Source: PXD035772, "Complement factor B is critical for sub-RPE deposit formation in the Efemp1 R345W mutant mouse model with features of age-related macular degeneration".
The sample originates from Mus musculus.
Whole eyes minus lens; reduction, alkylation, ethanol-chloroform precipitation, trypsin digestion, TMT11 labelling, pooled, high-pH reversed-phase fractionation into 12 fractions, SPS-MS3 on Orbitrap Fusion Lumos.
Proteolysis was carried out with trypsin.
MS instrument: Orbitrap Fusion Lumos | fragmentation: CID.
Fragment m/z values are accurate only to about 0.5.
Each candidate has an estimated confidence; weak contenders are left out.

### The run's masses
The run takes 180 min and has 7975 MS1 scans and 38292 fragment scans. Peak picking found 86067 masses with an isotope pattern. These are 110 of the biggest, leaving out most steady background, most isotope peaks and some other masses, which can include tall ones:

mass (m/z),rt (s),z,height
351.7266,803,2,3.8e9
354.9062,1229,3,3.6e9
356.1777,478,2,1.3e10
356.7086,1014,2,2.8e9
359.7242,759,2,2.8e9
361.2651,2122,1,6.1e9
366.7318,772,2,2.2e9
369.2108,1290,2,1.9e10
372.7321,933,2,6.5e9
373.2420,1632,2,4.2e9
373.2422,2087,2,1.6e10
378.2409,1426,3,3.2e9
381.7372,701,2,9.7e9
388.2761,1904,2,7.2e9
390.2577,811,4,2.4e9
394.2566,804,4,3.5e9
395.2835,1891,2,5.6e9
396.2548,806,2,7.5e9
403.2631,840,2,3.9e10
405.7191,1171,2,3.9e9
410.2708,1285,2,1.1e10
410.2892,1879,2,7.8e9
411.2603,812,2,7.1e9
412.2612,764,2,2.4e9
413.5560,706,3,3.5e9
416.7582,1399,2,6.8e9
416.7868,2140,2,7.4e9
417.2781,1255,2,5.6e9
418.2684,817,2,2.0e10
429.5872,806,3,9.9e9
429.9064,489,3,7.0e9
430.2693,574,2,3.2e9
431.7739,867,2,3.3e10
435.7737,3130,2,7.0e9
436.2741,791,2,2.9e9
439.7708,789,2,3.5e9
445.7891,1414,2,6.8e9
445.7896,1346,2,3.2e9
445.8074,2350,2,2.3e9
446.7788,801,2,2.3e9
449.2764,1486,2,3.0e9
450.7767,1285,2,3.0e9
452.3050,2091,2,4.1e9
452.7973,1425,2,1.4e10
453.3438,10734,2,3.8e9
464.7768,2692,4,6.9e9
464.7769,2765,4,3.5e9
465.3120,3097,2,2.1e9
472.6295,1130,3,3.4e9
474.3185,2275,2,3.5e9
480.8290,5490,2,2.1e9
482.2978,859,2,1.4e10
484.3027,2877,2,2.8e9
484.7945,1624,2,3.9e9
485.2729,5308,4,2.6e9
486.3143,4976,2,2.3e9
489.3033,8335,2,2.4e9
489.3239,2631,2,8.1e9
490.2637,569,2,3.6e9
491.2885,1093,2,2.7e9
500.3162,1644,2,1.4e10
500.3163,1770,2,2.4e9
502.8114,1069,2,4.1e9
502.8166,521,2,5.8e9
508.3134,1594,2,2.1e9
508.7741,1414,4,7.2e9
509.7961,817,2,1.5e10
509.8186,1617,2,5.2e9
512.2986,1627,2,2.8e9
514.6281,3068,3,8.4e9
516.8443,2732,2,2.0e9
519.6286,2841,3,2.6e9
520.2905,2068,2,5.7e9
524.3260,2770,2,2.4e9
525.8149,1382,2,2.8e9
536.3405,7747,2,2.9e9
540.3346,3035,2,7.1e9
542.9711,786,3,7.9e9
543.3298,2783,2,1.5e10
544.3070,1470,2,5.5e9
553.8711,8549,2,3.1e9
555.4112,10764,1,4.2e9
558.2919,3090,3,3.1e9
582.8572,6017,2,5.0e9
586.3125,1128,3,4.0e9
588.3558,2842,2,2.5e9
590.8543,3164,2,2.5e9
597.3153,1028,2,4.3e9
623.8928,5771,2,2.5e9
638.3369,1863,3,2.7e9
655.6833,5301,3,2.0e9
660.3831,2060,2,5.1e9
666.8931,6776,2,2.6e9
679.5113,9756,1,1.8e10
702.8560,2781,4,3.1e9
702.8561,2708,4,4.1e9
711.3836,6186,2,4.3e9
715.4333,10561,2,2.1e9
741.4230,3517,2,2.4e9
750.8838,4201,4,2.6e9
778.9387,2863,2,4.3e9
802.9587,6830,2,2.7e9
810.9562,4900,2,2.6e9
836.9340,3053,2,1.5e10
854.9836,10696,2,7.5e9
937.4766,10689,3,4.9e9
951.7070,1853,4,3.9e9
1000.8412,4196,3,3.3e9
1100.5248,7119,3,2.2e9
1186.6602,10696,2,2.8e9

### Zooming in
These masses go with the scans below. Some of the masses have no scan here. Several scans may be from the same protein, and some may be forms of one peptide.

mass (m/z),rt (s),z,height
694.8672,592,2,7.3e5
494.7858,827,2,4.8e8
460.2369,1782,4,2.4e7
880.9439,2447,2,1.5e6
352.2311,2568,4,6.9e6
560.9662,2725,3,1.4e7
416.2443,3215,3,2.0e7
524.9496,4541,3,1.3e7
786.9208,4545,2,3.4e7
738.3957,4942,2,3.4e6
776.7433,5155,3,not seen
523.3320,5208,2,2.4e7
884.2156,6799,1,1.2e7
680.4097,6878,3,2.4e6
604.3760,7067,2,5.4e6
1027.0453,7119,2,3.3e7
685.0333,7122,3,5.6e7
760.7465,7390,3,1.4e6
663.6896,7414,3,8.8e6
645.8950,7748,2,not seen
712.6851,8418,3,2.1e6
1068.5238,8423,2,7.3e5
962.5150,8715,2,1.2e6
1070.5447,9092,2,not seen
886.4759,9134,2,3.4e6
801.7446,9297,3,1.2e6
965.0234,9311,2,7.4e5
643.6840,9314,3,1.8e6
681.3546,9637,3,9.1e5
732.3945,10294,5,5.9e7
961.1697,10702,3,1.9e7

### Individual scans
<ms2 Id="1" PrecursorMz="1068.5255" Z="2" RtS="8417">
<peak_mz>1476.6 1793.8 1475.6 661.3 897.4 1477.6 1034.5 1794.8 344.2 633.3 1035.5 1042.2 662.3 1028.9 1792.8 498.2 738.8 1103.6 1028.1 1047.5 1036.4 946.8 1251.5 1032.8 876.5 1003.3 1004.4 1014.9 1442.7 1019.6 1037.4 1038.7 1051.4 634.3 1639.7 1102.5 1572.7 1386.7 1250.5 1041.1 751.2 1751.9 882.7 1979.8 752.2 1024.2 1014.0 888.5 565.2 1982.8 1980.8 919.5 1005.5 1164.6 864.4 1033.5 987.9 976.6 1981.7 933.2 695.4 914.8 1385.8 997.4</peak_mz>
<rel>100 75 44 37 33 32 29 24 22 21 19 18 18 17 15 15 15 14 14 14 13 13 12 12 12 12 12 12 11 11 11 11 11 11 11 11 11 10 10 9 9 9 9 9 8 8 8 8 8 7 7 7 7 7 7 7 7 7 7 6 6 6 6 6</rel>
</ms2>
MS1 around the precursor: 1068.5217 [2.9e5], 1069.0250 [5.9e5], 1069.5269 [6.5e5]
Interpreted peaks: b1 = 344.2; b3 = 498.2; y4 = 565.2; a4 = 633.3; b4 = 661.3; b4 iso1 = 662.3; y13++ = 738.8; y6 = 751.2; y7 = 864.4; y9 = 1034.5; y9 iso1 = 1035.5; b8 = 1102.5; y11 = 1250.5; b11 = 1385.8; b12 = 1442.7; y13 = 1475.6; y16 = 1792.8
Suggested sequence: [TMT6plex]-NPGYPQSEGLLGEC[Carbamidomethyl]MVR, 0.99
Source protein: Endophilin-A2 (Sh3gl1, Q62419)

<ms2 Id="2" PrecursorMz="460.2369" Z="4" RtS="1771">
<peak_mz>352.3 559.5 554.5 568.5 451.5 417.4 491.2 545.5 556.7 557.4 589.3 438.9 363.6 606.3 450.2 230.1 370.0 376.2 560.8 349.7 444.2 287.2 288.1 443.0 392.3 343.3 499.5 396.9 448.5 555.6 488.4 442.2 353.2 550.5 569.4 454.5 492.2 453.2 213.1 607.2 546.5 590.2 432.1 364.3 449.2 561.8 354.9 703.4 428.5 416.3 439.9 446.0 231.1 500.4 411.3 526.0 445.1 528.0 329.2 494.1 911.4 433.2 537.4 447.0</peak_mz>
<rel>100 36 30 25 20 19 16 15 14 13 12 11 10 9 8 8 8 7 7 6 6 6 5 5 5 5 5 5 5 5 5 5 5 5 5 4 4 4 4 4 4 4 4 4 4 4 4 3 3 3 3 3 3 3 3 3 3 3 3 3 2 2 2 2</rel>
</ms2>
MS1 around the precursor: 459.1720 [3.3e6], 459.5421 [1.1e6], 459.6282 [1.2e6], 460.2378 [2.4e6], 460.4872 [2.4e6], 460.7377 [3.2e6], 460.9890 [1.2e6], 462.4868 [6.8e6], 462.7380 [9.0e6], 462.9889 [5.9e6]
Interpreted peaks: b1 = 343.3; y4++ = 352.3; b4++ = 363.6; y1 = 376.2; y9+++ = 417.4; y2 = 491.2; y2 iso1 = 492.2; y8++ = 556.7; b8-H2O++ = 559.5; b8++ = 568.5; b3 = 589.3; b3 iso1 = 590.2; y3 = 606.3; y3 iso1 = 607.2; y4 = 703.4; b6 = 911.4
Suggested sequence: [TMT6plex]-LMDHGQSHPDDK[TMT6plex], 0.99
Source protein: MICOS complex subunit Mic27 (Apool, Q78IK4)

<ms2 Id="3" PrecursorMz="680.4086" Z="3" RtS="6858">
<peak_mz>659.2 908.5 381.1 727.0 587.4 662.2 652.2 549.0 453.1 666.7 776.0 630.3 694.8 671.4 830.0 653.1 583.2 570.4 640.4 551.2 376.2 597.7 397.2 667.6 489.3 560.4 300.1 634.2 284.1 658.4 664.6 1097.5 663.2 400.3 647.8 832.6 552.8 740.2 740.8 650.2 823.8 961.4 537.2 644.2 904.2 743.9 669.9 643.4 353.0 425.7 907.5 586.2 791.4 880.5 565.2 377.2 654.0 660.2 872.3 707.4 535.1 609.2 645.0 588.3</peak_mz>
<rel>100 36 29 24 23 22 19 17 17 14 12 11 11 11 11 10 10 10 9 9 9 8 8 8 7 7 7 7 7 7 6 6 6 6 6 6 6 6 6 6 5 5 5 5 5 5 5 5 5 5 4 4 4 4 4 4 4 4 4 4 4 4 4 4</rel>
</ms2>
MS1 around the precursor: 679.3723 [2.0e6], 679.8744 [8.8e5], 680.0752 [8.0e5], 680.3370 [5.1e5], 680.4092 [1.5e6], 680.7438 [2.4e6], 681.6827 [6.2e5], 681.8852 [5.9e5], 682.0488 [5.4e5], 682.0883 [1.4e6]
Interpreted peaks: y1 = 376.2; y2 = 489.3; b6++ = 552.8; y3 = 560.4; b1 = 587.4; b1 iso1 = 588.3; y9++ = 630.3; b8++ = 666.7; y4 = 707.4; y11++ = 727.0; b10++ = 776.0; b11++ = 832.6
Suggested sequence: [TMT6plex]-K[TMT6plex]PPPPELDM[Oxidation]AIK[TMT6plex], 0.99
Source protein: UPF0690 protein C1orf52 homolog (Q9CWU4)

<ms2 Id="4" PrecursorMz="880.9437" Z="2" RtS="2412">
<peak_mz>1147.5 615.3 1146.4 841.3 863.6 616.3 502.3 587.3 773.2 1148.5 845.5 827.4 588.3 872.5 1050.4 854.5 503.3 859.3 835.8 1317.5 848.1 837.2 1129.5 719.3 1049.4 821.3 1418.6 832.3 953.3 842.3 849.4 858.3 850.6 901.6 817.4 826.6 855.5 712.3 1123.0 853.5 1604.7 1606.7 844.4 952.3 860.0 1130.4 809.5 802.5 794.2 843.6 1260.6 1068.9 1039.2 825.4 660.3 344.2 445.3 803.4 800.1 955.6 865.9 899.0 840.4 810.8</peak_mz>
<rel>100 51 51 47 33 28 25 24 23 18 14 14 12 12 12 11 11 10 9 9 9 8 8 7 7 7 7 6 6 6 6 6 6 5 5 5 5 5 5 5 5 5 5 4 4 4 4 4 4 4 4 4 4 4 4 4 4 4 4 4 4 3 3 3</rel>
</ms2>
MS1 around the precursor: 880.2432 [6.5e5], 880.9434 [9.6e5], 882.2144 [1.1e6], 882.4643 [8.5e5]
Interpreted peaks: b1 = 344.2; b2 = 445.3; b3 = 502.3; b3 iso1 = 503.3; a4 = 587.3; b4 = 615.3; b5 = 712.3; b6 = 809.5; y9 = 952.3; y10 = 1049.4; b9 = 1050.4; y11-NH3 = 1129.5; y11-NH3 iso1 = 1130.4; y11 = 1146.4
Suggested sequence: [TMT6plex]-NTGLPPPGSSTSTC[Carbamidomethyl]R, 0.99
Source protein: Chromobox protein homolog 8 (Cbx8, Q9QXV1)

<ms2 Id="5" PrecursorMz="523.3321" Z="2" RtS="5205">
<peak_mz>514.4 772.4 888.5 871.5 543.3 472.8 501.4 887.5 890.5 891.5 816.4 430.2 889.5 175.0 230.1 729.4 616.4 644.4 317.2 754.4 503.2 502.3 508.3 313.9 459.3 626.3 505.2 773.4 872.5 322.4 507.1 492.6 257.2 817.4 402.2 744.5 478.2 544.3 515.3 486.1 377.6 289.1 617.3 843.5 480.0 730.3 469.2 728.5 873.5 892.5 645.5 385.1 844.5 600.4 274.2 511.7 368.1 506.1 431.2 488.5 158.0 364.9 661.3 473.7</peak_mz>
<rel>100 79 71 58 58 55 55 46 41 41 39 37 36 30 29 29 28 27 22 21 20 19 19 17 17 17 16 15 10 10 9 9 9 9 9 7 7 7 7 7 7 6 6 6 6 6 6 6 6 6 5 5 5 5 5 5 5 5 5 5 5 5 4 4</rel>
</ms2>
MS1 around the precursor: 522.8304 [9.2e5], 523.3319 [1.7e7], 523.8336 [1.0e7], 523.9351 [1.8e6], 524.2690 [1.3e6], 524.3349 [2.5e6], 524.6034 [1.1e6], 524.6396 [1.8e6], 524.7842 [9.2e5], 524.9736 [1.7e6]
Interpreted peaks: y1-NH3 = 158.0; y1 = 175.0; y2-NH3 = 257.2; y2 = 274.2; a1 = 289.1; b1 = 317.2; y3-NH3 = 385.1; y3 or a2 = 402.2; b2 = 430.2; b2 iso1 = 431.2; y4-NH3 = 486.1; y4 = 503.2; prec-H2O++ = 514.4; b3 = 543.3; b3 iso1 = 544.3; y5 = 616.4; y5 iso1 = 617.3; b4-H2O = 626.3; b4 = 644.4; b4 iso1 = 645.5; y6 = 729.4; y6 iso1 = 730.3; a5 = 744.5; b5-H2O = 754.4; b5 = 772.4; b5 iso1 = 773.4; a6 = 843.5; b6 = 871.5; b6 iso1 = 872.5
Suggested sequence: [TMT6plex]-SLLTQVR, 0.99
Source protein: 2-aminoethanethiol dioxygenase (Ado, Q6PDY2)

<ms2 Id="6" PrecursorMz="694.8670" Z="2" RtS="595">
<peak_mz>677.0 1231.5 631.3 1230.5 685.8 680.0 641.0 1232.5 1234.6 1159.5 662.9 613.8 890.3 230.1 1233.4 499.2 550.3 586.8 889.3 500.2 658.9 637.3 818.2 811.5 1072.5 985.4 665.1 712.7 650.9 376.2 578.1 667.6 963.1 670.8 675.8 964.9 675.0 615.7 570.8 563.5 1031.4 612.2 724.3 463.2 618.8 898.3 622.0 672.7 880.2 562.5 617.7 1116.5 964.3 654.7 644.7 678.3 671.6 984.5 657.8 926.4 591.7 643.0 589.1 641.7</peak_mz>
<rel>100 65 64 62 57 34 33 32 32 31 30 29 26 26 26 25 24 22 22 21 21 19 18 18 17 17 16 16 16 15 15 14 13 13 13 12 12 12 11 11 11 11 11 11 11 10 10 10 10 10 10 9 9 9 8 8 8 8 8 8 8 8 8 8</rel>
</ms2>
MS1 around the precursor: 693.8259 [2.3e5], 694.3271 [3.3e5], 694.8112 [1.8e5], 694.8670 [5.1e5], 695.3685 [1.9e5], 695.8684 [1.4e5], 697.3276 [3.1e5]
Interpreted peaks: y1 or a2 = 376.2; y2 or a3 = 463.2; y3 = 550.3; b4 = 578.1; y4 = 637.3; prec-H2O++ = 685.8; y5 = 724.3; y6 = 811.5; y7 = 898.3; b8 = 926.4; y8 = 985.4; y9 = 1072.5
Suggested sequence: [TMT6plex]-SSSSSSSSSK[TMT6plex], 0.90
Source protein: Smoothelin (Smtn, Q921U8) (or a close relative)

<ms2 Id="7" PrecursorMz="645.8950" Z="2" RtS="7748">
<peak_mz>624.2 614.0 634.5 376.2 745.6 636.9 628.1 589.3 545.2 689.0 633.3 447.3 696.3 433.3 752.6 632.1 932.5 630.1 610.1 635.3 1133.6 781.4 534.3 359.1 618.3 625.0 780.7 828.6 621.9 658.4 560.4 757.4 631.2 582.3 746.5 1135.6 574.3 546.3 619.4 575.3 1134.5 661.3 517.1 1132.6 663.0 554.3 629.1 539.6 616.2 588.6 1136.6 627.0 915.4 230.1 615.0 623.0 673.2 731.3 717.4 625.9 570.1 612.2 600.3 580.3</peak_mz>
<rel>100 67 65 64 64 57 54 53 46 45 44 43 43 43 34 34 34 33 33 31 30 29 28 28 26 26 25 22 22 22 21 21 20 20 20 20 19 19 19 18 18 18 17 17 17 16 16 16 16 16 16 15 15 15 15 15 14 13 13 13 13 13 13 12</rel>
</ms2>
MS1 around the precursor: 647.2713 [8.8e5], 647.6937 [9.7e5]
Interpreted peaks: b1 = 359.1; y1 = 376.2; y2 = 433.3; a2 or y3-NH3 = 517.1; y3 = 534.3; b2 = 545.2; b2 iso1 = 546.3; y4 = 633.3; prec-H2O++ = 636.9; b3 = 658.4; b4 = 757.4; b6 = 915.4; y6 = 932.5
Suggested sequence: [TMT6plex]-EWIVTGK[TMT6plex], 0.99
Source protein: Spermatogenesis-associated serine-rich protein 2 (Spats2, Q8K1N4)

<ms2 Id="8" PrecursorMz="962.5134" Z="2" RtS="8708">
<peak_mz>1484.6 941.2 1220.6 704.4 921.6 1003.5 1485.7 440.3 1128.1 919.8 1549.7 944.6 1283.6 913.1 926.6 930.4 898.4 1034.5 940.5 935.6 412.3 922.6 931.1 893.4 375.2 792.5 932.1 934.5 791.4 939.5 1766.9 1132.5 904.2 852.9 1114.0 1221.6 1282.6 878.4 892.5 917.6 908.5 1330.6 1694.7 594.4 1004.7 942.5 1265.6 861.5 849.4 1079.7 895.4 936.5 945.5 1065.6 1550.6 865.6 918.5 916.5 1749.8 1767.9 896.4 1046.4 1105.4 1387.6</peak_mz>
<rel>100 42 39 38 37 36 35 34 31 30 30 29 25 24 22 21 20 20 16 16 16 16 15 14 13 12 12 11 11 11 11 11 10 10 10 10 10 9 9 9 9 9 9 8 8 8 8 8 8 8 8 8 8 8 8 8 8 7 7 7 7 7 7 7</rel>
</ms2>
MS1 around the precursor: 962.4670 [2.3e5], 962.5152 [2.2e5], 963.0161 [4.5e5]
Interpreted peaks: y3 = 375.2; a2 = 412.3; b2 = 440.3; b4 = 594.4; y6 = 704.4; b6 = 792.5; a7 = 893.4; b7 = 921.6; b7 iso1 = 922.6; y9 = 1003.5; y9 iso1 = 1004.7; y10 = 1132.5; b10 = 1220.6; b10 iso1 = 1221.6; y12 = 1330.6; y13 = 1387.6; y14 = 1484.6; y14 iso1 = 1485.7; b13 = 1549.7; b13 iso1 = 1550.6; b15 = 1749.8
Suggested sequence: [TMT6plex]-PLPGPTEPSDTLDSIR, 0.99
Source protein: Smoothelin (Smtn, Q921U8)

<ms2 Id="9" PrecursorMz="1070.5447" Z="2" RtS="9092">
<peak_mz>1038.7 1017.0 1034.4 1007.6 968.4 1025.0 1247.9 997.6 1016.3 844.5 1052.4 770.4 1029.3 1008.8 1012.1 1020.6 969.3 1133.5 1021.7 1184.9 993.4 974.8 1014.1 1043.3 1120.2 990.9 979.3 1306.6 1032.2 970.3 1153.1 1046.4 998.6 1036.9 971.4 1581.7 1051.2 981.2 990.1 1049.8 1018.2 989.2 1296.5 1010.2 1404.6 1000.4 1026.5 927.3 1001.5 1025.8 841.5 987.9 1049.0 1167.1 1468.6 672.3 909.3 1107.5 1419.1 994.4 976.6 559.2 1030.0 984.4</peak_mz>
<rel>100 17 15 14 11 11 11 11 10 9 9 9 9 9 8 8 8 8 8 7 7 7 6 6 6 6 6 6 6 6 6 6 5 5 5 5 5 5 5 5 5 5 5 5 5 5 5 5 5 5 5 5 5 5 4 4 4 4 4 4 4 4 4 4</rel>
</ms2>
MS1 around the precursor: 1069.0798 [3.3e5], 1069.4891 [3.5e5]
Interpreted peaks: b3 = 559.2; b4 = 672.3; b6 = 844.5; b7 = 1007.6; y10 = 1133.5; y11 = 1296.5; b10 = 1306.6; y13 = 1468.6; y14 = 1581.7
Suggested sequence: [TMT6plex]-ETVITAYPSDLNM[Oxidation]IDGR, 0.90
Source protein: Tensin-3 (Tns3, Q5SSZ5)

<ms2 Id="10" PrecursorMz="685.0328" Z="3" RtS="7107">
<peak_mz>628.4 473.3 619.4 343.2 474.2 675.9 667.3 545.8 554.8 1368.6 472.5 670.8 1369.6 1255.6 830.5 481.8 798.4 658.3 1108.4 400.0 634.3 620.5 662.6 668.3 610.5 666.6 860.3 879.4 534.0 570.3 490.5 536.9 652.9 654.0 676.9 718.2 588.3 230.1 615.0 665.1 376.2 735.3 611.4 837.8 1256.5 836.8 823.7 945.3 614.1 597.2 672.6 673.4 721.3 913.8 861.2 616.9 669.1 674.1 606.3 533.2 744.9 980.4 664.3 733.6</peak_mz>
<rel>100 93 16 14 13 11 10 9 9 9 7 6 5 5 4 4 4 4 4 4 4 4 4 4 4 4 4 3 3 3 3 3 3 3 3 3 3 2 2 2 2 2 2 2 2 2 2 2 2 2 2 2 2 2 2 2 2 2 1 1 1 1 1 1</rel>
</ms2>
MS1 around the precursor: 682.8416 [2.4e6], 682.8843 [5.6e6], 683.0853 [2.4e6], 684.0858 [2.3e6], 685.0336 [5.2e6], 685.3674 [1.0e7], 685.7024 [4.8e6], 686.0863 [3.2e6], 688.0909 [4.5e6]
Interpreted peaks: y4++ = 343.2; y1 = 376.2; y2 = 473.3; y2 iso1 = 474.2; b8-H2O++ = 481.8; b3 = 533.2; b9-H2O++ = 545.8; b9++ = 554.8; y3-H2O = 570.3; y3 = 588.3; b10-H2O++ = 619.4; b10++ = 628.4; b4 = 634.3; y4-H2O or y10++ = 667.3; b11-H2O++ = 675.9; b5 = 721.3; y5 = 798.4; b14-H2O++ = 830.5; b7 = 879.4; b9 = 1108.4; b10 = 1255.6; b10 iso1 = 1256.5; b11 = 1368.6; b11 iso1 = 1369.6
Suggested sequence: [TMT6plex]-SESTSGTTQFIPDPK[TMT6plex], 0.99
Source protein: MICOS complex subunit Mic27 (Apool, Q78IK4)

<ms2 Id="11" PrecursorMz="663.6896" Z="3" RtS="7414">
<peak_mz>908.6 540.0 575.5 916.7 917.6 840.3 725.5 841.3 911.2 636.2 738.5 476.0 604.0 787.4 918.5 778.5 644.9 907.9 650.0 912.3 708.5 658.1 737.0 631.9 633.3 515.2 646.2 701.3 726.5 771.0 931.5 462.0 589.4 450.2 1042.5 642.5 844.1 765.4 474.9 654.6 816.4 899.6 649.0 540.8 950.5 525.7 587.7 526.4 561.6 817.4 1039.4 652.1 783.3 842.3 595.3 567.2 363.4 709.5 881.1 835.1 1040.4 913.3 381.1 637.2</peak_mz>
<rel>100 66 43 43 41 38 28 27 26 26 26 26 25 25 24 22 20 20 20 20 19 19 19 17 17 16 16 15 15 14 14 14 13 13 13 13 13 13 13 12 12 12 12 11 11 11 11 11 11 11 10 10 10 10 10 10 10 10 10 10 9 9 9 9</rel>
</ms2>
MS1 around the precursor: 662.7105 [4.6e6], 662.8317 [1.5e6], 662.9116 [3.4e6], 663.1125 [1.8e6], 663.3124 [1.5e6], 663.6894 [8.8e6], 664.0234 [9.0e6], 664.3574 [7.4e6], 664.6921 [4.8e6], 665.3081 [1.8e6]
Interpreted peaks: b4++ = 363.4; y3 = 450.2; b6++ = 476.0; b7++ = 540.0; b8++ = 575.5; b9++ = 604.0; y5 = 636.2; y5 iso1 = 637.2; b4-NH3 = 708.5; b4-NH3 iso1 = 709.5; b4 = 725.5; b4 iso1 = 726.5; y6 = 783.3; y7 = 840.3; y7 iso1 = 841.3; b14++ = 907.9; y8 = 911.2; y8 iso1 = 912.3; b6 = 950.5; y9 = 1039.4
Suggested sequence: [TMT6plex]-RLLLPQQAGFGEC[Carbamidomethyl]DR, 0.99
Source protein: Endonuclease domain-containing 1 protein (Endod1, Q8C522)

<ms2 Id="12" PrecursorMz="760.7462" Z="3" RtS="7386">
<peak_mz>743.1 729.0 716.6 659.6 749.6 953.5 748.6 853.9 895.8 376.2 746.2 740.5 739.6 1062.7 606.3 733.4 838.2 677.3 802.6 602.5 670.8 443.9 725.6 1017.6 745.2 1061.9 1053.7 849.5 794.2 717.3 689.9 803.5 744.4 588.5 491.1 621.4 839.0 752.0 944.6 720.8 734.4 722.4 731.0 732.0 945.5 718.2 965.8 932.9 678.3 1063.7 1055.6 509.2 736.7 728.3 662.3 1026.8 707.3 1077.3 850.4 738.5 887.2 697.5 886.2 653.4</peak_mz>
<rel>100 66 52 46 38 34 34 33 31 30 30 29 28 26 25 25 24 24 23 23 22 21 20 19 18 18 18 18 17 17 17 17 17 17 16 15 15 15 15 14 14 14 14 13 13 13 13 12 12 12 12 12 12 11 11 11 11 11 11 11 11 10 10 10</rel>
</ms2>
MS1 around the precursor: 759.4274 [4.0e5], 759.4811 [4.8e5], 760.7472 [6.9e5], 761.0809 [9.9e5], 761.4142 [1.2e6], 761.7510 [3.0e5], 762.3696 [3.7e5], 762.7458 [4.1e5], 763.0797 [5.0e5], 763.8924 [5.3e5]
Interpreted peaks: y1 = 376.2; b4++ = 443.9; b6++ = 602.5; y3 = 606.3; b7++ = 659.6; y4 = 677.3; y4 iso1 = 678.3; b8++ = 716.6; y5 = 748.6; b10++ = 802.6; b11++ = 838.2; y6 = 849.5; y6 iso1 = 850.4; b12++ = 895.8; b5 = 1017.6
Suggested sequence: [TMT6plex]-K[TMT6plex]LGEMWNNTAADDK[TMT6plex], 0.99
Source protein: High mobility group protein B1 (Hmgb1, P63158)

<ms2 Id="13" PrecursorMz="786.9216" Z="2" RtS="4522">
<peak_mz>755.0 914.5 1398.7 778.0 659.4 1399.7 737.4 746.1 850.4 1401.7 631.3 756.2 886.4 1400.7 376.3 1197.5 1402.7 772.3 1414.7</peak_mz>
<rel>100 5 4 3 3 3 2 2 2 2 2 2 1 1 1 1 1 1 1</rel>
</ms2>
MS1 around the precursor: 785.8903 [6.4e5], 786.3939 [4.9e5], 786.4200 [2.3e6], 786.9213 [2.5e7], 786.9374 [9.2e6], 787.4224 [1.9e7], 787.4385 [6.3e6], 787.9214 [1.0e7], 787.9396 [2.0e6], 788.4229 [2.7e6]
Interpreted peaks: y1 = 376.3; b4 = 737.4; prec-H2O++ = 778.0; b5 = 850.4; b8 = 1197.5
Suggested sequence: [TMT6plex]-SQYEIM[Oxidation]AEK[TMT6plex], 0.90
Source protein: Keratin, type I cytoskeletal 19 (Krt19, P19001) (or a close relative)

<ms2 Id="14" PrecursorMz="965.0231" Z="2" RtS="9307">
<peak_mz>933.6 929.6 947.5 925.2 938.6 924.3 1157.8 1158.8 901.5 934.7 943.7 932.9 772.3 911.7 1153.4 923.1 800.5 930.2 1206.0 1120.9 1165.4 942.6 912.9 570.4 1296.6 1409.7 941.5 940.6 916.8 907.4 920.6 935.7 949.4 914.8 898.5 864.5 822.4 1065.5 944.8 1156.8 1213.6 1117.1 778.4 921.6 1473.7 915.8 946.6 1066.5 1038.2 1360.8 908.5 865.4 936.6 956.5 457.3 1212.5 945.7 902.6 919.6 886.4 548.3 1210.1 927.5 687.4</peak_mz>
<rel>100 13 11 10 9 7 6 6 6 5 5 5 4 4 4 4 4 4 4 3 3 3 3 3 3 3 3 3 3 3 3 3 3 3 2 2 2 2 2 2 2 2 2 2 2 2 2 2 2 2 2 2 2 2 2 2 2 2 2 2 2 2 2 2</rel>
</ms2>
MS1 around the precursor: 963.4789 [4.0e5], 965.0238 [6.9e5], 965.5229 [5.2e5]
Interpreted peaks: b2 = 457.3; y3 = 548.3; b3 = 570.4; y5 = 778.4; b5 = 864.5; y6 = 907.4; y6 iso1 = 908.5; y7-H2O = 946.6; b6-H2O or y7-NH3 = 947.5; y8 = 1065.5
Suggested sequence: [TMT6plex]-NILM[Oxidation]FTGETEATK[TMT6plex], 0.90
Source protein: RNA polymerase-associated protein CTR9 homolog (Ctr9, Q62018)

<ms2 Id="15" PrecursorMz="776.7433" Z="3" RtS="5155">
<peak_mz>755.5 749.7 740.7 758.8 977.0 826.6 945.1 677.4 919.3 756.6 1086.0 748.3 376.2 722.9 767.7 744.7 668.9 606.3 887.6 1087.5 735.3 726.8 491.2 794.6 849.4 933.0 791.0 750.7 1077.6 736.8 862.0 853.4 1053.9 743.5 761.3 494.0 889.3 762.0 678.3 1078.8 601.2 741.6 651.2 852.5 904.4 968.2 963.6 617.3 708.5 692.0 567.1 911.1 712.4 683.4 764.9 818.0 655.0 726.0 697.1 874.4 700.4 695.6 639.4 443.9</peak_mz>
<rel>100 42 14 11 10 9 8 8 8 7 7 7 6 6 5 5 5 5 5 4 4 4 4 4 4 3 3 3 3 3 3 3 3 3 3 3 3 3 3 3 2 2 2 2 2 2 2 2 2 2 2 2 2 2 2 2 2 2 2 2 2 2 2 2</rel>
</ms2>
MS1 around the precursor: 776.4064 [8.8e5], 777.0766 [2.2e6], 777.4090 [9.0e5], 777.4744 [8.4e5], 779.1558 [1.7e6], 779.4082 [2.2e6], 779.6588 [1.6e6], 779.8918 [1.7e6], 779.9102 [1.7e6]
Against scan 12, the neutral mass is about 47.99 Da heavier. Recurring here: scan 12's y1, y3, y4, y5 and y6. Moved by the same mass, divided by the ion's charge: scan 12's b8++ to 740.7, b10++ to 826.6, b11++ to 862.0.
Interpreted peaks: y1 = 376.2; y2 = 491.2; y3 = 606.3; y4 = 677.4; y4 iso1 = 678.3; b8++ = 740.7; y5 = 748.3; b9++ = 791.0; b10++ = 826.6; y6 = 849.4; b11++ = 862.0; y7 = 963.6; b13++ = 977.0
Suggested sequence: [TMT6plex]-K[TMT6plex]LGEM[Oxidation]W[Dioxidation]NNTAADDK[TMT6plex], 0.90
Source protein: High mobility group protein B1 (Hmgb1, P63158)

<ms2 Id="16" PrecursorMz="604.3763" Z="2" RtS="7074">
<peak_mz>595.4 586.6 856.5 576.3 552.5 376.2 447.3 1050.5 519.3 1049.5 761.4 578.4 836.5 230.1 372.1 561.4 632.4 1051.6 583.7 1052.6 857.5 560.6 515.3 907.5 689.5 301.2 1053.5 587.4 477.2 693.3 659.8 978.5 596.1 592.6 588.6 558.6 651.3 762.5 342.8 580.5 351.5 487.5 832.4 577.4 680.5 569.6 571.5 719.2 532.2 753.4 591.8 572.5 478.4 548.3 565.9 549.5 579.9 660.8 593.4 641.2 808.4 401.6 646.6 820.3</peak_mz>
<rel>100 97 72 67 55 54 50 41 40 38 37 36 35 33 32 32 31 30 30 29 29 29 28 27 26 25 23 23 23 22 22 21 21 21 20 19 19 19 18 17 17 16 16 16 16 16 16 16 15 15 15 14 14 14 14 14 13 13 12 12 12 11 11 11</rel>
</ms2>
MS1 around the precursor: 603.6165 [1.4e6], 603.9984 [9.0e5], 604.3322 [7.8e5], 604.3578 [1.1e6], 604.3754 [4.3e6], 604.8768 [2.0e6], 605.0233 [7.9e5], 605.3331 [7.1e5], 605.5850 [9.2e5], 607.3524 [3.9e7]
Interpreted peaks: b1 = 301.2; b2 = 372.1; y1 = 376.2; y2 = 447.3; b3 = 519.3; y3 = 576.3; y3 iso1 = 577.4; prec-H2O++ = 595.4; b4 = 632.4; y4 = 689.5; b5 = 761.4; b5 iso1 = 762.5; b6 = 832.4; y5 = 836.5; y6 = 907.5
Suggested sequence: [TMT6plex]-AAFLEAK[TMT6plex], 0.99
Source protein: Chromobox protein homolog 8 (Cbx8, Q9QXV1)

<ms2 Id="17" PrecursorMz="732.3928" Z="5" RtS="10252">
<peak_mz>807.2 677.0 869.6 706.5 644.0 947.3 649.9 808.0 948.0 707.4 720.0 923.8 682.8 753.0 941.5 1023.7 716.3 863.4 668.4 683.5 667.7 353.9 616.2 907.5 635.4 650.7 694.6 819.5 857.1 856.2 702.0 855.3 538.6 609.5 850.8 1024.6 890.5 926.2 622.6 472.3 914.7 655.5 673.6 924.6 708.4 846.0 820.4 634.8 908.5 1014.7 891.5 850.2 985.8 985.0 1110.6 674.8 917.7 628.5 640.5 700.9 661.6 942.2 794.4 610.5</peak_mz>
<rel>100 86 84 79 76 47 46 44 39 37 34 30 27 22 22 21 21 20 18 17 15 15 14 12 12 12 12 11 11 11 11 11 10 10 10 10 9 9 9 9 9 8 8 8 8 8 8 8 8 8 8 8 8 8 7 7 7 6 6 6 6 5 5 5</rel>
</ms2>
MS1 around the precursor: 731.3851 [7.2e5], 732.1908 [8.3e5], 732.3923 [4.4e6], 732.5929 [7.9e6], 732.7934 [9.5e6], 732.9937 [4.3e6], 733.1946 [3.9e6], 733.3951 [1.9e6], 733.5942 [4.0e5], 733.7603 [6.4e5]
Interpreted peaks: nothing assigned
Suggested sequence: no peptide assigned

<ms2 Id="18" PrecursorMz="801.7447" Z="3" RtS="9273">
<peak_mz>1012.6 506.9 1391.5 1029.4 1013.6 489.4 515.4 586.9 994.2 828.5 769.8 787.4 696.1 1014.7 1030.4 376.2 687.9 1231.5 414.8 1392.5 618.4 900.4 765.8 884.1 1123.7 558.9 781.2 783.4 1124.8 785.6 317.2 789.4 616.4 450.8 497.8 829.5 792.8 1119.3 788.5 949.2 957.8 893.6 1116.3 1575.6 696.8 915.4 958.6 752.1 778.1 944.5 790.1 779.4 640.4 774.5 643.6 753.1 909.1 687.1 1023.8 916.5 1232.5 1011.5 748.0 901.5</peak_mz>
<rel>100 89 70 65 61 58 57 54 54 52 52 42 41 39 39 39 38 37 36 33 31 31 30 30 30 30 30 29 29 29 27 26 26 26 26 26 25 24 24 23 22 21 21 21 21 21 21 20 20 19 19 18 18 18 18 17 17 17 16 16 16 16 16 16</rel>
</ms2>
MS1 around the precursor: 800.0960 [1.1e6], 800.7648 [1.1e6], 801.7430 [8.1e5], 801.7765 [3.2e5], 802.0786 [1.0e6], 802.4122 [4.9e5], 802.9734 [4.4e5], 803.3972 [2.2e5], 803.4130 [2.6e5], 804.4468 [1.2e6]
Interpreted peaks: b1 = 317.2; y1 = 376.2; y5++ = 414.8; b6++ = 450.8; y2 = 489.4; y7++ = 506.9; b7++ = 515.4; b8++ = 558.9; y8++ = 586.9; b9++ = 616.4; y3 = 618.4; b4 = 640.4; y10++ = 687.9; b10++ = 696.1; b12-H2O++ = 779.4; b5 = 787.4; y5 = 828.5; y5 iso1 = 829.5; b14++ = 893.6; b6 = 900.4; b6 iso1 = 901.5; y6 = 915.4; b15-H2O++ = 949.2; b15++ = 957.8; b7-H2O = 1011.5; y7 = 1012.6; y7 iso1 = 1013.6; b7 = 1029.4; b7 iso1 = 1030.4; b9 = 1231.5; b9 iso1 = 1232.5; b10 = 1391.5; b10 iso1 = 1392.5; b12 = 1575.6
Suggested sequence: [TMT6plex]-SPPEM[Oxidation]LESDC[Carbamidomethyl]PSPLELK[TMT6plex], 0.99
Source protein: Dual specificity calcium/calmodulin-dependent 3',5'-cyclic nucleotide phosphodiesterase 1B (Pde1b, Q01065)

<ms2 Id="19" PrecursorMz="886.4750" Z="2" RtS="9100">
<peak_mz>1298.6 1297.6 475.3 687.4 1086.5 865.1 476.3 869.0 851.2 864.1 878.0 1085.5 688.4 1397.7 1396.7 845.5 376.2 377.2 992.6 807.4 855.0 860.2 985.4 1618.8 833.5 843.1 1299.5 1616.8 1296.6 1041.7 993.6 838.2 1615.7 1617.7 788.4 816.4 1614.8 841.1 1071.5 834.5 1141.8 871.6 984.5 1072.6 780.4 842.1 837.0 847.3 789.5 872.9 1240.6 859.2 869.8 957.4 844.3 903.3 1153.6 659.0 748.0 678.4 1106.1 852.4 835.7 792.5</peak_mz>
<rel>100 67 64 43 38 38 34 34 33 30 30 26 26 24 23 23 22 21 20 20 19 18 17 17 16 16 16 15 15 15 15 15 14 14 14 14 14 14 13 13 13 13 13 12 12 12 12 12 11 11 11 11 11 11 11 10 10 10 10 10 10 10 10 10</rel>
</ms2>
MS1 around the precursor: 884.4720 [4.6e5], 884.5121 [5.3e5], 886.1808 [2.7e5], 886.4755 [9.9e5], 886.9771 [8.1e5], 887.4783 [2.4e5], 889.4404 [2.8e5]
Interpreted peaks: y1 = 376.2; b1 = 377.2; y2 = 475.3; y4 = 687.4; b5 = 780.4; y5 = 788.4; b7 = 984.5; y7 = 992.6; y7 iso1 = 993.6; b8 = 1085.5; y10 = 1296.6; b10 = 1297.6; b11 = 1396.7; b11 iso1 = 1397.7
Suggested sequence: [TMT6plex]-FVGSC[Carbamidomethyl]GFTPDVK[TMT6plex], 0.99
Source protein: Transducin beta-like protein 2 (Tbl2, Q9R099)

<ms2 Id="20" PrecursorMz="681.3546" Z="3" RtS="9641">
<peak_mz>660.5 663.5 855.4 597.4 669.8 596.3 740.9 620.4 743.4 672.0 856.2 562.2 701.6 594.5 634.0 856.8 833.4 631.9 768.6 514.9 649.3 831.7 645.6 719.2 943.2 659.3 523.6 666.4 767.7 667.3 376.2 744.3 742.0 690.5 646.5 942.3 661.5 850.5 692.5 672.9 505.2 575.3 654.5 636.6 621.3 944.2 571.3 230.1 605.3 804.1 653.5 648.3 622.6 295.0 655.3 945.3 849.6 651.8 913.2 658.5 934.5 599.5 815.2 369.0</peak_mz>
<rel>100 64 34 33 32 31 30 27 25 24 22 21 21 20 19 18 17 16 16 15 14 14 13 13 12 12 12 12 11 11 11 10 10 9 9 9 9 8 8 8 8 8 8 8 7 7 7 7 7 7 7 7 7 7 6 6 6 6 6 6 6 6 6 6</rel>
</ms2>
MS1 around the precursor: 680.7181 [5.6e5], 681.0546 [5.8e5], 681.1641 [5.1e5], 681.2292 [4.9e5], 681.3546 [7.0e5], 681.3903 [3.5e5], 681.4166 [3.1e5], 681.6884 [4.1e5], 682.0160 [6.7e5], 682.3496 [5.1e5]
Interpreted peaks: y4 = 505.2; b8-H2O++ = 514.9; b8++ = 523.6; y5 = 562.2; b9-H2O++ = 596.3; b4 = 599.5; b10++ = 634.0; y6 = 663.5; b11++ = 690.5; b12++ = 740.9; y8 = 833.4; b16++ = 934.5
Suggested sequence: [TMT6plex]-AANLFAQTYGLTGSQDR, 0.90
Source protein: Ubiquitin-like modifier-activating enzyme 1 (Uba1, Q02053)

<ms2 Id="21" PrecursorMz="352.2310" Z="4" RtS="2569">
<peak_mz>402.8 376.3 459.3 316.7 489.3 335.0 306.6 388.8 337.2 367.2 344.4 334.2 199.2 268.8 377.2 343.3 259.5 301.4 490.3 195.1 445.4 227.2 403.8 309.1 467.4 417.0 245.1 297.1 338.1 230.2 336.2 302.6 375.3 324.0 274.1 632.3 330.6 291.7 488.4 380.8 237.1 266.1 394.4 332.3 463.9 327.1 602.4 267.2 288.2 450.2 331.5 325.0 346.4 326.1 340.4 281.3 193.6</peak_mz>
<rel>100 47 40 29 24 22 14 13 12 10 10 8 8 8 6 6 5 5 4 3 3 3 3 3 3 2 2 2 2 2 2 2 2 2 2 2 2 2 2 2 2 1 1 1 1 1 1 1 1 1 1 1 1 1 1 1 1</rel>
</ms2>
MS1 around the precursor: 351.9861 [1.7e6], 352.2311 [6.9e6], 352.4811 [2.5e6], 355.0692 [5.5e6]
Interpreted peaks: b6+++ or y6-NH3+++ = 306.6; b4++ = 334.2; b7+++ = 344.4; y1 = 376.3; y1 iso1 = 377.2; b5++ = 402.8; b6++ = 459.3; y6++ = 467.4; y2 = 489.3; y2 iso1 = 490.3
Suggested sequence: [TMT6plex]-RSPPHLIK[TMT6plex], 0.80 / [TMT6plex]-RSPPHLLK[TMT6plex], 0.20
Mass alone cannot separate the I and L versions.
Source protein: Polypeptide N-acetylgalactosaminyltransferase 2 (Galnt2, Q6PB93) (or a close relative)

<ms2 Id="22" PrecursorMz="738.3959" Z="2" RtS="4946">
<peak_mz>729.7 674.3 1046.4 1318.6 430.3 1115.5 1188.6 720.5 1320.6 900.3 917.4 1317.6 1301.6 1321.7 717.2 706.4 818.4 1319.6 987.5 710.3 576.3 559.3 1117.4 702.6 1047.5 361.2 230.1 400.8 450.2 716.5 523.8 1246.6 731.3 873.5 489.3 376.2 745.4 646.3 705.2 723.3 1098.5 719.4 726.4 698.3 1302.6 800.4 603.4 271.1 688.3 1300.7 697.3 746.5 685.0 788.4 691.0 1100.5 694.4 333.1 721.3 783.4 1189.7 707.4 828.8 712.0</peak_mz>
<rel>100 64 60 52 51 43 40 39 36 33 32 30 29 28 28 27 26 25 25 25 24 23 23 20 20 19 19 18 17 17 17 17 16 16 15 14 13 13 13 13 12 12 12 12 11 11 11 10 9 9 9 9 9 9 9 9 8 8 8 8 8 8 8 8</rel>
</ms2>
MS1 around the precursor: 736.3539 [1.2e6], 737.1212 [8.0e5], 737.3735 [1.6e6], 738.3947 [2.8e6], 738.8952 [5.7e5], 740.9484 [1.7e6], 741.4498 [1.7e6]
Interpreted peaks: y2-NH3 or y5-H2O++ = 271.1; a1 = 333.1; b1 = 361.2; y4 = 430.3; b2 = 489.3; y5 = 559.3; b3 = 603.4; prec-H2O++ = 729.7; b4 = 731.3; y7 = 745.4; b5-H2O = 800.4; b5 = 818.4; y8 = 873.5; b6 = 917.4; y9 = 987.5; b7 = 1046.4; b7 iso1 = 1047.5; y10-NH3 = 1098.5; b8-NH3 = 1100.5; y10 = 1115.5; b8 = 1117.4; b9 = 1188.6; b9 iso1 = 1189.7; b10 = 1301.6; b10 iso1 = 1302.6
Suggested sequence: [TMT6plex]-MQNQSVEAALR, 0.99
Source protein: NF-kappa-B essential modulator (Ikbkg, O88522)

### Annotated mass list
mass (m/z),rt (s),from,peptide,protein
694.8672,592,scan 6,[TMT6plex]-SSSSSSSSSK[TMT6plex],Smtn (or a close relative)
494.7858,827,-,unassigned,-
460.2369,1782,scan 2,[TMT6plex]-LMDHGQSHPDDK[TMT6plex],Apool
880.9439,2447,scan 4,[TMT6plex]-NTGLPPPGSSTSTC[Carbamidomethyl]R,Cbx8
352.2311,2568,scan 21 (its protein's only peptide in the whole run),[TMT6plex]-RSPPHLIK[TMT6plex] (I or L uncertain),Galnt2 (or a close relative) (rests on one peptide)
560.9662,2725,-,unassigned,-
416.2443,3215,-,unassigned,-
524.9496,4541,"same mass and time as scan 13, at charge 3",[TMT6plex]-SQYEIM[Oxidation]AEK[TMT6plex],Krt19 (or a close relative)
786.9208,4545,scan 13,[TMT6plex]-SQYEIM[Oxidation]AEK[TMT6plex],Krt19 (or a close relative)
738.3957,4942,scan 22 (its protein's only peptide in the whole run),[TMT6plex]-MQNQSVEAALR,Ikbkg (rests on one peptide)
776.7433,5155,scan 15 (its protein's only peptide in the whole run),[TMT6plex]-K[TMT6plex]LGEM[Oxidation]W[Dioxidation]NNTAADDK[TMT6plex],Hmgb1 (rests on one peptide)
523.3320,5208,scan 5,[TMT6plex]-SLLTQVR,Ado
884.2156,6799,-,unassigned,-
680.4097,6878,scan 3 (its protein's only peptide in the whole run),[TMT6plex]-K[TMT6plex]PPPPELDM[Oxidation]AIK[TMT6plex],UPF0690 protein C1orf52 homolog (Q9CWU4) (rests on one peptide)
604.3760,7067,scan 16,[TMT6plex]-AAFLEAK[TMT6plex],Cbx8
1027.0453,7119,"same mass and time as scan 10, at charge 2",[TMT6plex]-SESTSGTTQFIPDPK[TMT6plex],Apool
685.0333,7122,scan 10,[TMT6plex]-SESTSGTTQFIPDPK[TMT6plex],Apool
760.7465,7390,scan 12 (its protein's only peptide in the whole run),[TMT6plex]-K[TMT6plex]LGEMWNNTAADDK[TMT6plex],Hmgb1 (rests on one peptide)
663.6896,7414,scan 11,[TMT6plex]-RLLLPQQAGFGEC[Carbamidomethyl]DR,Endod1
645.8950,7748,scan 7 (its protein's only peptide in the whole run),[TMT6plex]-EWIVTGK[TMT6plex],Spats2 (rests on one peptide)
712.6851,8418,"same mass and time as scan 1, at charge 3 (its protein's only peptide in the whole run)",[TMT6plex]-NPGYPQSEGLLGEC[Carbamidomethyl]MVR,Sh3gl1 (rests on one peptide)
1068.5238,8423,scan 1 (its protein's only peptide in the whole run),[TMT6plex]-NPGYPQSEGLLGEC[Carbamidomethyl]MVR,Sh3gl1 (rests on one peptide)
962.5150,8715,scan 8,[TMT6plex]-PLPGPTEPSDTLDSIR,Smtn
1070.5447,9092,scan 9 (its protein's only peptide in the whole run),[TMT6plex]-ETVITAYPSDLNM[Oxidation]IDGR,Tns3 (rests on one peptide)
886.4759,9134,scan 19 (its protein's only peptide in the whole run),[TMT6plex]-FVGSC[Carbamidomethyl]GFTPDVK[TMT6plex],Tbl2 (rests on one peptide)
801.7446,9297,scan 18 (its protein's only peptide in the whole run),[TMT6plex]-SPPEM[Oxidation]LESDC[Carbamidomethyl]PSPLELK[TMT6plex],Pde1b (rests on one peptide)
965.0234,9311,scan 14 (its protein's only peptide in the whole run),[TMT6plex]-NILM[Oxidation]FTGETEATK[TMT6plex],Ctr9 (rests on one peptide)
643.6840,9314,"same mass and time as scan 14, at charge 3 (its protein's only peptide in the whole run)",[TMT6plex]-NILM[Oxidation]FTGETEATK[TMT6plex],Ctr9 (rests on one peptide)
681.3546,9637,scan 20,[TMT6plex]-AANLFAQTYGLTGSQDR,Uba1
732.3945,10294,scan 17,unassigned,-
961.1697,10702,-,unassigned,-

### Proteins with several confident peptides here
- Scans 2 and 10: 2 peptides of MICOS complex subunit Mic27 (Apool, Q78IK4). These scans cover residues 232-258 of its 265 residues.
- Scans 4 and 16: 2 peptides of Chromobox protein homolog 8 (Cbx8, Q9QXV1). These scans cover residues 126-140 and 262-268 of its 362 residues.
- Scans 6 and 8: 2 peptides of Smoothelin (Smtn, Q921U8). These scans cover residues 265-280 and 713-722 of its 923 residues. 1 of the peptides could also come from a close relative.